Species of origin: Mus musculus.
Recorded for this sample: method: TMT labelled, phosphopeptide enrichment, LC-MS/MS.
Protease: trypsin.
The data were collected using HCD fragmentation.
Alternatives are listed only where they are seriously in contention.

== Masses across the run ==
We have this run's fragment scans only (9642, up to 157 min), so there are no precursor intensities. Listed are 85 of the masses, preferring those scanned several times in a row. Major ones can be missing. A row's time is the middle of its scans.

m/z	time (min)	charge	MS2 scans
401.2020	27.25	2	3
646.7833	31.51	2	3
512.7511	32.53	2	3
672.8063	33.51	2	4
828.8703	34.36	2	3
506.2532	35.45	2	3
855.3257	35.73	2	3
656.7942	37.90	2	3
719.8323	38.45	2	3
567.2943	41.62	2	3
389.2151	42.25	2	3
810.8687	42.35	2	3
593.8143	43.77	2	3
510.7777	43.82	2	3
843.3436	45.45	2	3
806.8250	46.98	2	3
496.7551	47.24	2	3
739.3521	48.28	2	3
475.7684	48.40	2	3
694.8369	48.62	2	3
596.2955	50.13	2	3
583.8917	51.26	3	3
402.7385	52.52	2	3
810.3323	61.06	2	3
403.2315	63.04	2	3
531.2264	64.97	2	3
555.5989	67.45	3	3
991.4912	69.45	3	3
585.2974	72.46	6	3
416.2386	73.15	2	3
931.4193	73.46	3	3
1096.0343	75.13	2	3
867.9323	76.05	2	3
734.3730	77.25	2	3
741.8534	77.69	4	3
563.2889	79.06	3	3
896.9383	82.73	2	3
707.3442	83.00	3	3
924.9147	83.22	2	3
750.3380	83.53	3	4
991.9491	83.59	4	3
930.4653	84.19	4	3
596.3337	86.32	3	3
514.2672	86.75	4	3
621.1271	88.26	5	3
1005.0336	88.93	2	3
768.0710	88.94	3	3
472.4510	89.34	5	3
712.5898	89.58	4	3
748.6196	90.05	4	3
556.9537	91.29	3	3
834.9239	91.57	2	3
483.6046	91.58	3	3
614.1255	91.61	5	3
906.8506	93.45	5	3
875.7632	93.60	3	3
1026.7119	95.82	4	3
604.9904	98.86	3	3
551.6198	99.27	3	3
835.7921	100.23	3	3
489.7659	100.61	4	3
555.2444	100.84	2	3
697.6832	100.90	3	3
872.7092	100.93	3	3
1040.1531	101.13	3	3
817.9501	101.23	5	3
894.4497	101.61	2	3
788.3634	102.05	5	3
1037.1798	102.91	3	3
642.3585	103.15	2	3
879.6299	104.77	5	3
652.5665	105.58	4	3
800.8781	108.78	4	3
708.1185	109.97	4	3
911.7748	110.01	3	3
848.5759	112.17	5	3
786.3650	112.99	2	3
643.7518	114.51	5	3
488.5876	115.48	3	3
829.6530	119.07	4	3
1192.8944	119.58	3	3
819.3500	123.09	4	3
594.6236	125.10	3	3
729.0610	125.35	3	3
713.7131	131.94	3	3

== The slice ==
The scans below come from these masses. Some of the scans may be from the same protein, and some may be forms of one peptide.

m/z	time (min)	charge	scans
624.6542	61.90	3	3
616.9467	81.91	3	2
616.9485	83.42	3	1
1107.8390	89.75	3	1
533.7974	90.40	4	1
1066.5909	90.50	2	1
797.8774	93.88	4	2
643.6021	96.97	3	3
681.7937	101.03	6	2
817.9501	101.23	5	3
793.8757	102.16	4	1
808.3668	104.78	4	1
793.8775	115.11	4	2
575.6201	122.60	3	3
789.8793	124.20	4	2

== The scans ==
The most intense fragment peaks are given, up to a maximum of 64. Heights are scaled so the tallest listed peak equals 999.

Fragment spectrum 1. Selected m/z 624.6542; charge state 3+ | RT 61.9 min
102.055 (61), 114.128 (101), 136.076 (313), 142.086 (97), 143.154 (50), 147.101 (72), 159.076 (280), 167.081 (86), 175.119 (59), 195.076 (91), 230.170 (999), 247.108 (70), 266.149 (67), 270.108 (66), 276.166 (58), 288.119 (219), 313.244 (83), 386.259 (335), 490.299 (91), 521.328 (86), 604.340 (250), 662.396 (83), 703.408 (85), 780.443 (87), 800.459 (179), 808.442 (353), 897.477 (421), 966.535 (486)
Peak assignments: -
Candidate sequences: no peptide assigned

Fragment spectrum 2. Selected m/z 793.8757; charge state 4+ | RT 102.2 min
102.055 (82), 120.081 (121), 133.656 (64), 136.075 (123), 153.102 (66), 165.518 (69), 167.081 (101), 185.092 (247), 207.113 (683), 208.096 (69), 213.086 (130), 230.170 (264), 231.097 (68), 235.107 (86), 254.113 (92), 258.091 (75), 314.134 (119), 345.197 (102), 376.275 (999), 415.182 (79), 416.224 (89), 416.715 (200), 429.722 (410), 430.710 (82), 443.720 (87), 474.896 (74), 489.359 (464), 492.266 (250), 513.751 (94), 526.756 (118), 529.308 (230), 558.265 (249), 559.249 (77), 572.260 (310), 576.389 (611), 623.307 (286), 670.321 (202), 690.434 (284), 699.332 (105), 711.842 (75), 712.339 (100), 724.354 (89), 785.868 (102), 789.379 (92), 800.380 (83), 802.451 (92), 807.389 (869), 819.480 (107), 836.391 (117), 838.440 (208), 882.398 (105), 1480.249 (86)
Peak assignments: 376.275 -> y1, 807.389 -> b5-H3PO4, 576.389 -> y3, 489.359 -> y2, 623.307 -> b3, 690.434 -> y4, 230.170 -> tag ion, 492.266 -> b2, 670.321 -> internal PPC(cam)ITT, 213.086 -> internal TE-H2O, 120.081 -> imm F, 819.480 -> y5, 345.197 -> b1, 789.379 -> parent-H2O++++, 802.451 -> y5-NH3, 724.354 -> b4, 102.055 -> imm E, 258.091 -> internal PC(cam), 231.097 -> internal TE
Candidate sequences: {"(tmt)-DFMTT(ph)PPC(cam)ITTETISTTM(ox)ENSLK(tmt)": "80%"}

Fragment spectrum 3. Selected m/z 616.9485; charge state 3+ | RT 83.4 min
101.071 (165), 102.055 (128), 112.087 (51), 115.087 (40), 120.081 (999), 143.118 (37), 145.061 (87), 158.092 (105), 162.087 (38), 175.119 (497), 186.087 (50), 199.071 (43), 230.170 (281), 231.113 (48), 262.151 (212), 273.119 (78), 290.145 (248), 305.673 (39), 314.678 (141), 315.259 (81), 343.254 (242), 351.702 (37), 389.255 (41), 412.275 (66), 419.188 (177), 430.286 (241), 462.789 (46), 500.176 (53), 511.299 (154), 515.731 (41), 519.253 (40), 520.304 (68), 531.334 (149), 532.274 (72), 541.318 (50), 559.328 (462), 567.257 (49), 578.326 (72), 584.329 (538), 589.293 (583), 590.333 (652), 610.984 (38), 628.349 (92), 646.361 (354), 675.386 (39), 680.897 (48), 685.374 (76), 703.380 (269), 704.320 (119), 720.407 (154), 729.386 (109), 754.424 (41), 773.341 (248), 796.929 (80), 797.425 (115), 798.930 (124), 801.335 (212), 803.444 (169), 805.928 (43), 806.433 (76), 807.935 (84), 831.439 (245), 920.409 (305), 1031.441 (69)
Peak assignments: 120.081 -> imm F, 589.293 -> y5, 175.119 -> y1, 559.328 -> b3, 646.361 -> b4, 920.409 -> y8-H3PO4, 230.170 -> tag ion, 703.380 -> b5, 290.145 -> y2, 773.341 -> y7-H3PO4, 831.439 -> b6, 343.254 -> b1, 430.286 -> b2, 419.188 -> y3, 803.444 -> a6, 101.071 -> imm Q, 531.334 -> a3, 102.055 -> imm E, 704.320 -> y6, 158.092 -> y1-NH3, 628.349 -> b4-H2O, 145.061 -> internal SG, 315.259 -> a1, 273.119 -> y2-NH3, 685.374 -> b5-H2O, 532.274 -> y4, 412.275 -> b2-H2O, 112.087 -> imm R-NH3, 541.318 -> b3-H2O, 186.087 -> internal GQ, 675.386 -> a5
Candidate sequences: {"(tmt)-ISESGQFS(ph)DGLEDR": "99%"}

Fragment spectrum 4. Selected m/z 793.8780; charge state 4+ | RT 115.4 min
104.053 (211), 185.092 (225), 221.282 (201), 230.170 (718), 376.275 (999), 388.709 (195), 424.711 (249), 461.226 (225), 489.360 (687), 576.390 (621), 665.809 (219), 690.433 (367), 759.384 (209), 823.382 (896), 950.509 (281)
Peak assignments: 376.275 -> y1, 823.382 -> b5-H3PO4, 230.170 -> tag ion, 489.360 -> y2, 576.390 -> y3, 690.433 -> y4, 950.509 -> y6, 104.053 -> imm M
Candidate sequences: {"(tmt)-DFM(ox)TT(ph)PPC(cam)ITTETISTTMENSLK(tmt)": "55%", "(tmt)-DFM(ox)T(ph)TPPC(cam)ITTETISTTMENSLK(tmt)": "25%"}
The fragments leave the site open.

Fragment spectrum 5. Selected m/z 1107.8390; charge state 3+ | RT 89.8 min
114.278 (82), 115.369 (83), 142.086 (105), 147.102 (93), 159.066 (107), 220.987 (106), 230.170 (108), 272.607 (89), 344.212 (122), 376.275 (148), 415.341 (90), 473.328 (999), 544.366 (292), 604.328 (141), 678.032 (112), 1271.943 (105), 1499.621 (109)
Peak assignments: -
Candidate sequences: no reliable match

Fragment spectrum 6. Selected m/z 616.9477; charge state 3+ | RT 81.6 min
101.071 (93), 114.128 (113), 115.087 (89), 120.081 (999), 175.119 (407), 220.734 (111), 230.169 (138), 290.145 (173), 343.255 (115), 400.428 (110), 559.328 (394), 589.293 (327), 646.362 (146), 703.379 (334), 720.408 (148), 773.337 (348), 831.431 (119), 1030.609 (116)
The same precursor as scan 3, but 2 min earlier. The peaks in common include scan 3's b1, b3, b4, b5, b6, y1, y2 and y5.
Peak assignments: 120.081 -> imm F, 175.119 -> y1, 559.328 -> b3, 773.337 -> y7-H3PO4, 703.379 -> b5, 589.293 -> y5, 290.145 -> y2, 646.362 -> b4, 230.169 -> tag ion, 831.431 -> b6, 343.255 -> b1, 101.071 -> imm Q
Candidate sequences: {"(tmt)-ISESGQFS(ph)DGLEDR": "99%"}

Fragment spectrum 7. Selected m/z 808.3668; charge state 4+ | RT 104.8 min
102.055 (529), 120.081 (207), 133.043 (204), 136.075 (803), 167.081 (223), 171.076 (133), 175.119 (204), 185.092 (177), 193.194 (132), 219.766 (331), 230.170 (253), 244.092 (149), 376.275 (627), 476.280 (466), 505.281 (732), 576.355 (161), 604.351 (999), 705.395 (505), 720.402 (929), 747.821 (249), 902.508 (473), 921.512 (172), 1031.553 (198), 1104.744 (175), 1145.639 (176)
Peak assignments: 604.351 -> b4, 720.402 -> y6, 136.075 -> imm Y, 505.281 -> b3, 102.055 -> imm E, 705.395 -> b5, 902.508 -> y8-H3PO4, 476.280 -> y4, 230.170 -> tag ion, 120.081 -> imm F, 175.119 -> y1, 1031.553 -> y9-H3PO4, 576.355 -> a4, 244.092 -> internal NE
Candidate sequences: {"(tmt)-SSTVTSDDNDNEYTTELELS(ph)PFSTIR": "90%"}

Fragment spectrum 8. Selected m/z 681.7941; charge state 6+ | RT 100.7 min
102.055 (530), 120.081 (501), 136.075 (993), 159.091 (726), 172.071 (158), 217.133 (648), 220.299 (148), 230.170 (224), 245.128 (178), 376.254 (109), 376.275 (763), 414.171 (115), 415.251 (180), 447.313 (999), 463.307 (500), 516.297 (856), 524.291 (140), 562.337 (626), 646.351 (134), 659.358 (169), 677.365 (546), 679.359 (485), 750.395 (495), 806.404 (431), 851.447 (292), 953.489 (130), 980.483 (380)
Peak assignments: 447.313 -> y2, 136.075 -> imm Y, 516.297 -> b3, 376.275 -> y1, 159.091 -> imm W, 217.133 -> internal PF-CO, 562.337 -> y3, 677.365 -> y4, 102.055 -> imm E, 120.081 -> imm F, 750.395 -> b5, 679.359 -> b4, 806.404 -> y5, 980.483 -> b7, 851.447 -> b6, 230.170 -> tag ion, 415.251 -> b2, 245.128 -> internal PF, 659.358 -> y4-H2O, 172.071 -> internal GN, 953.489 -> y6
Candidate sequences: {"(tmt)-GQTYATEWS(ph)DDESGNPFGGNEANGGANPFEDDAK(tmt)": "55%", "(tmt)-GQTYATEWSDDES(ph)GNPFGGNEANGGANPFEDDAK(tmt)": "35%"}
The fragments leave the site open.

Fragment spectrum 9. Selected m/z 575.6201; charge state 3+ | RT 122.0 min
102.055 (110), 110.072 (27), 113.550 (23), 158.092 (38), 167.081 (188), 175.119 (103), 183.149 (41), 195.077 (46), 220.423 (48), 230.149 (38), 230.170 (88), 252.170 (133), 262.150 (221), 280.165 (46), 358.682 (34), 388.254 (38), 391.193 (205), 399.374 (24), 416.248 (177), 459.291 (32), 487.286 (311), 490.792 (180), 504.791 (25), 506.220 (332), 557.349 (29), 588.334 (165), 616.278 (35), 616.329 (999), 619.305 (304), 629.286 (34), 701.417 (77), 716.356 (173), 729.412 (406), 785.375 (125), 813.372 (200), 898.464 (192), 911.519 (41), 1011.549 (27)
Peak assignments: 616.329 -> b3, 729.412 -> b4, 506.220 -> y4, 487.286 -> b2, 619.305 -> y5, 262.150 -> y2, 391.193 -> y3, 898.464 -> y8-H3PO4, 416.248 -> b1, 716.356 -> y6, 588.334 -> a3, 785.375 -> y7-H3PO4, 102.055 -> imm E, 175.119 -> y1, 230.170 -> tag ion, 701.417 -> a4, 911.519 -> b6-H3PO4, 158.092 -> y1-NH3, 388.254 -> a1, 358.682 -> y6++, 459.291 -> a2, 1011.549 -> y9-H3PO4
Candidate sequences: {"(tmt)-WAELLS(ph)PLDESR": "99%"}

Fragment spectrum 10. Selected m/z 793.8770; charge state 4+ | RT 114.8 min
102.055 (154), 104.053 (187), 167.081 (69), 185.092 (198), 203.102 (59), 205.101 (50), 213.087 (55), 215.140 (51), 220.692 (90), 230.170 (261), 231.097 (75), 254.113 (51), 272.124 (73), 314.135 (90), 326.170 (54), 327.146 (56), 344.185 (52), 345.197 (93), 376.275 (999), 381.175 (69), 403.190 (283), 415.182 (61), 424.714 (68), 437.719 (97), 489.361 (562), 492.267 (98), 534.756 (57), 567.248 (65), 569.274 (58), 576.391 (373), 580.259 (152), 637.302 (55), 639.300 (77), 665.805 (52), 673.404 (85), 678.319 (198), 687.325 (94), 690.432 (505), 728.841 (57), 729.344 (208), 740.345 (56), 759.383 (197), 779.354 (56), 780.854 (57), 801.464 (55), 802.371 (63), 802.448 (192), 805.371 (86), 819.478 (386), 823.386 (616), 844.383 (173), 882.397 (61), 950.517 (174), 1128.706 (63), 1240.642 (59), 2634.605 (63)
Peak assignments: 376.275 -> y1, 823.386 -> b5-H3PO4, 489.361 -> y2, 690.432 -> y4, 819.478 -> y5, 576.391 -> y3, 230.170 -> tag ion, 185.092 -> internal TT-H2O, 802.448 -> y5-NH3, 104.053 -> imm M, 950.517 -> y6, 102.055 -> imm E, 492.267 -> b2, 345.197 -> b1, 673.404 -> y4-NH3, 639.300 -> b3, 231.097 -> internal TE, 203.102 -> internal TT, 569.274 -> internal PPC(cam)IT, 740.345 -> b4, 801.464 -> y5-H2O, 213.087 -> internal TE-H2O, 215.140 -> internal IT
Candidate sequences: {"(tmt)-DFM(ox)TT(ph)PPC(cam)ITTETISTTMENSLK(tmt)": "85%"}

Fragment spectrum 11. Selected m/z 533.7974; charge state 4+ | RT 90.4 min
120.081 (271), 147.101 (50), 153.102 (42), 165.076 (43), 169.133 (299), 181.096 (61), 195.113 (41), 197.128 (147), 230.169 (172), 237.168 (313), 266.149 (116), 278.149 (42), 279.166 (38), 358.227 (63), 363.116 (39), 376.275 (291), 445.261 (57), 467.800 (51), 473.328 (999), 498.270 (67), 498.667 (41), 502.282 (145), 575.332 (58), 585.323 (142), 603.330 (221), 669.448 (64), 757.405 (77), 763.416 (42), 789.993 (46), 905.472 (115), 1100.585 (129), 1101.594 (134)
Peak assignments: 473.328 -> y2, 237.168 -> y2++, 169.133 -> internal PV-CO, 376.275 -> y1, 120.081 -> imm F, 603.330 -> b4, 230.169 -> tag ion, 197.128 -> internal PV, 502.282 -> b3, 585.323 -> b4-H2O, 1101.594 -> b9-H3PO4 13C, 1100.585 -> b9-H3PO4, 266.149 -> internal PPA, 757.405 -> b6, 669.448 -> y4, 358.227 -> b1, 575.332 -> a4, 445.261 -> b2, 467.800 -> y7++, 195.113 -> internal PP
Candidate sequences: {"(tmt)-QSGTPGFLT(ph)PPAPVPK(tmt)": "98%"}

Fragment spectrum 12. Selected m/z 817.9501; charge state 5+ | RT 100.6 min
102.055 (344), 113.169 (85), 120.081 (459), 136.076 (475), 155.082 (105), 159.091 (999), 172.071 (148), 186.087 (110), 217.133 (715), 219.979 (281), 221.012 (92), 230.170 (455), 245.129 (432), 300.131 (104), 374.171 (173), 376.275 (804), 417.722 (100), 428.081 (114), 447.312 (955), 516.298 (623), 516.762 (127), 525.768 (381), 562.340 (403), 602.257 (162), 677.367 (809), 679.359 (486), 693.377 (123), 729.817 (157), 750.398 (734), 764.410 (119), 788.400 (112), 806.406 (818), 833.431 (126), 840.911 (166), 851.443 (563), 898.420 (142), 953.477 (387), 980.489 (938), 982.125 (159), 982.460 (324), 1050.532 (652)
Peak assignments: 159.091 -> imm W, 447.312 -> y2, 980.489 -> b7, 806.406 -> y5, 677.367 -> y4, 376.275 -> y1, 750.398 -> b5, 217.133 -> internal PF-CO, 1050.532 -> y7, 516.298 -> b3, 851.443 -> b6, 679.359 -> b4, 136.076 -> imm Y, 120.081 -> imm F, 230.170 -> tag ion, 245.129 -> internal PF, 562.340 -> y3, 953.477 -> y6, 525.768 -> y7++, 102.055 -> imm E, 374.171 -> internal PFE, 602.257 -> internal PFGGNE, 172.071 -> internal GN, 516.762 -> y7-H2O++, 833.431 -> b6-H2O, 788.400 -> y5-H2O, 186.087 -> internal AN, 300.131 -> internal ANGG
Candidate sequences: {"(tmt)-GQTYATEWS(ph)DDESGNPFGGNEANGGANPFEDDAK(tmt)": "55%", "(tmt)-GQTYATEWSDDES(ph)GNPFGGNEANGGANPFEDDAK(tmt)": "35%"}
The fragments leave the site open.

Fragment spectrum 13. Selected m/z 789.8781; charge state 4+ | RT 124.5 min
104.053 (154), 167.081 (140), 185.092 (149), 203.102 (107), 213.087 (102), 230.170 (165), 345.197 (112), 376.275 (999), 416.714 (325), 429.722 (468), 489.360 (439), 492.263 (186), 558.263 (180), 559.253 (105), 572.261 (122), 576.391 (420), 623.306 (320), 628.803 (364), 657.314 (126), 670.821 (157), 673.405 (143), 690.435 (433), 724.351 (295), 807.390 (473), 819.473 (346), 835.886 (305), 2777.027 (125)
Relative to scan 10, this peptide measures about 16.00 Da lighter. Shared peaks include scan 10's b1, b2, y1, y2, y3, y4 and y5. Moved by the same mass: that scan's b3 to 623.306, b4 to 724.351.
Peak assignments: 376.275 -> y1, 807.390 -> b5-H3PO4, 489.360 -> y2, 690.435 -> y4, 576.391 -> y3, 819.473 -> y5, 623.306 -> b3, 724.351 -> b4, 492.263 -> b2, 230.170 -> tag ion, 104.053 -> imm M, 185.092 -> internal TT-H2O, 673.405 -> y4-NH3, 345.197 -> b1, 203.102 -> internal TT
Candidate sequences: {"(tmt)-DFMTT(ph)PPC(cam)ITTETISTTMENSLK(tmt)": "75%"}

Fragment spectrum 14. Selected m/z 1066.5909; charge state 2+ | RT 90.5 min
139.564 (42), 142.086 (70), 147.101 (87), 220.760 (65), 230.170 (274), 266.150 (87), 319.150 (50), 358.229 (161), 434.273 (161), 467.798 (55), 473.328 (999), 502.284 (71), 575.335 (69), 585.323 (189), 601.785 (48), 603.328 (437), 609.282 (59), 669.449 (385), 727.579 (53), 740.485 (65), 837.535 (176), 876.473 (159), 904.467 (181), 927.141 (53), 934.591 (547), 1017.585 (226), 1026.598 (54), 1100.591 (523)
The same neutral mass as scan 11, in a different charge state and at about the same time. Shared peaks include scan 11's b1, b3, b4, y2 and y4.
Peak assignments: 473.328 -> y2, 934.591 -> y7, 1100.591 -> b9-H3PO4, 603.328 -> b4, 669.449 -> y4, 230.170 -> tag ion, 1017.585 -> parent-H3PO4++, 585.323 -> b4-H2O, 904.467 -> b7, 837.535 -> y6, 358.229 -> b1, 876.473 -> a7, 266.150 -> internal PPA, 502.284 -> b3, 575.335 -> a4, 740.485 -> y5
Candidate sequences: {"(tmt)-QSGTPGFLT(ph)PPAPVPK(tmt)": "90%"}

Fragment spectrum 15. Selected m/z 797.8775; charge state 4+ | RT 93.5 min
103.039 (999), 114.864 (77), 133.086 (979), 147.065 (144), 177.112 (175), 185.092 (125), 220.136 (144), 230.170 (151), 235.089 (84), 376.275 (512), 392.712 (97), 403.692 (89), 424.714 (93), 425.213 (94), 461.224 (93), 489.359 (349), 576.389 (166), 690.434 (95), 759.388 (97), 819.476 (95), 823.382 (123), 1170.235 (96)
Relative to scan 10, the neutral mass is about 16.00 Da heavier. Shared peaks include scan 10's y1, y2, y3, y4 and y5.
Peak assignments: 376.275 -> y1, 489.359 -> y2, 576.389 -> y3, 230.170 -> tag ion, 823.382 -> b5-H3PO4, 690.434 -> y4, 819.476 -> y5
Candidate sequences: {"(tmt)-DFM(ox)TT(ph)PPC(cam)ITTETISTTM(ox)ENSLK(tmt)": "55%", "(tmt)-DFM(ox)T(ph)TPPC(cam)ITTETISTTM(ox)ENSLK(tmt)": "20%"}
The fragments leave the site open.

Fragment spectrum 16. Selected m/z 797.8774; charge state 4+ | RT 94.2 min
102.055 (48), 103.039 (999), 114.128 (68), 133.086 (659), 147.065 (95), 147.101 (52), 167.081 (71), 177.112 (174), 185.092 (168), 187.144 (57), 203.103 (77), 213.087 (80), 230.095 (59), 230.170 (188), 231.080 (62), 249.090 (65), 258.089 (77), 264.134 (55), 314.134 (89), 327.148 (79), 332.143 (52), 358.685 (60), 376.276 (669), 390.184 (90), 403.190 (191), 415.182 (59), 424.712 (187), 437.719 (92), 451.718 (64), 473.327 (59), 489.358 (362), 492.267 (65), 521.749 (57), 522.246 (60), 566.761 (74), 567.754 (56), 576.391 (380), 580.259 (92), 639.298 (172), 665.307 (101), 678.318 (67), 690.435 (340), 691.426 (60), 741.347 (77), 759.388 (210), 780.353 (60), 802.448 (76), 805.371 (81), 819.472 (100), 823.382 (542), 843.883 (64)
Compared with scan 10, this peptide measures about 16.00 Da heavier. The peaks in common include scan 10's b2, b3, y1, y2, y3, y4 and y5.
Peak assignments: 376.276 -> y1, 823.382 -> b5-H3PO4, 576.391 -> y3, 489.358 -> y2, 690.435 -> y4, 230.170 -> tag ion, 639.298 -> b3, 819.472 -> y5, 314.134 -> internal TTE-H2O, 802.448 -> y5-NH3, 492.267 -> b2, 332.143 -> internal TTE, 102.055 -> imm E
Candidate sequences: {"(tmt)-DFM(ox)TT(ph)PPC(cam)ITTETISTTM(ox)ENSLK(tmt)": "55%", "(tmt)-DFM(ox)T(ph)TPPC(cam)ITTETISTTM(ox)ENSLK(tmt)": "25%"}
The fragments leave the site open.

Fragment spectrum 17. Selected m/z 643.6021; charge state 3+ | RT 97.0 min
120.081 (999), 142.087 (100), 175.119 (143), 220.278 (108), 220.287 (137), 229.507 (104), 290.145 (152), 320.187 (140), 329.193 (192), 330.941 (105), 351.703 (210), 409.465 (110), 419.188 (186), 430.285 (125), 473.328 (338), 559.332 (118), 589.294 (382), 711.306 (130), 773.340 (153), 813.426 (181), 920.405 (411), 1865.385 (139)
Relative to scan 3, the neutral mass is about 79.96 Da heavier. The peaks in common include that scan's b2, b3, y1, y2, y3 and y5.
Peak assignments: 120.081 -> imm F, 920.405 -> y8-H3PO4, 589.294 -> y5, 419.188 -> y3, 813.426 -> b6-H3PO4, 773.340 -> y7-H3PO4, 290.145 -> y2, 175.119 -> y1, 430.285 -> b2, 559.332 -> b3
Candidate sequences: {"(tmt)-ISES(ph)GQFS(ph)DGLEDR": "99%"}

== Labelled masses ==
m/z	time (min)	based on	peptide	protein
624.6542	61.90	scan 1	unknown	-
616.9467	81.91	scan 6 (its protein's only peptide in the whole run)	(tmt)-ISESGQFS(ph)DGLEDR	Tmem163 (rests on one peptide)
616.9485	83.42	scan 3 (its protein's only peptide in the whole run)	(tmt)-ISESGQFS(ph)DGLEDR	Tmem163 (rests on one peptide)
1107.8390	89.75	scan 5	unknown	-
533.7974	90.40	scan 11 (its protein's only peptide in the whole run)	(tmt)-QSGTPGFLT(ph)PPAPVPK(tmt)	Wnk1 (rests on one peptide)
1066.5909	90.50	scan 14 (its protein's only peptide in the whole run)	(tmt)-QSGTPGFLT(ph)PPAPVPK(tmt)	Wnk1 (rests on one peptide)
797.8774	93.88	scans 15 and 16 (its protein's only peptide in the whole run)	(tmt)-DFM(ox)TT(ph)PPC(cam)ITTETISTTM(ox)ENSLK(tmt) (uncertain)	Epb41l1, if the peptide is right (rests on one peptide)
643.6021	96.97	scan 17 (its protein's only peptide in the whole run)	(tmt)-ISES(ph)GQFS(ph)DGLEDR	Tmem163 (rests on one peptide)
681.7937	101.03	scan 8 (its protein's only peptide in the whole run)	(tmt)-GQTYATEWS(ph)DDESGNPFGGNEANGGANPFEDDAK(tmt) (site uncertain)	Pacsin1 (rests on one peptide)
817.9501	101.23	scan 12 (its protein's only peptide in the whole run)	(tmt)-GQTYATEWS(ph)DDESGNPFGGNEANGGANPFEDDAK(tmt) (site uncertain)	Pacsin1 (rests on one peptide)
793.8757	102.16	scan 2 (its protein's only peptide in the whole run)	(tmt)-DFMTT(ph)PPC(cam)ITTETISTTM(ox)ENSLK(tmt) (uncertain)	Epb41l1, if the peptide is right (rests on one peptide)
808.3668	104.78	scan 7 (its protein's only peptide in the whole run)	(tmt)-SSTVTSDDNDNEYTTELELS(ph)PFSTIR	Gpr37 (rests on one peptide)
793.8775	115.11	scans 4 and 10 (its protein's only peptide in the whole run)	(tmt)-DFM(ox)TT(ph)PPC(cam)ITTETISTTMENSLK(tmt)	Epb41l1 (rests on one peptide)
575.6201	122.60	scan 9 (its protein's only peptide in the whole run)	(tmt)-WAELLS(ph)PLDESR	Prr36 (rests on one peptide)
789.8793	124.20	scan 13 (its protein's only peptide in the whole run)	(tmt)-DFMTT(ph)PPC(cam)ITTETISTTMENSLK(tmt) (uncertain)	Epb41l1, if the peptide is right (rests on one peptide)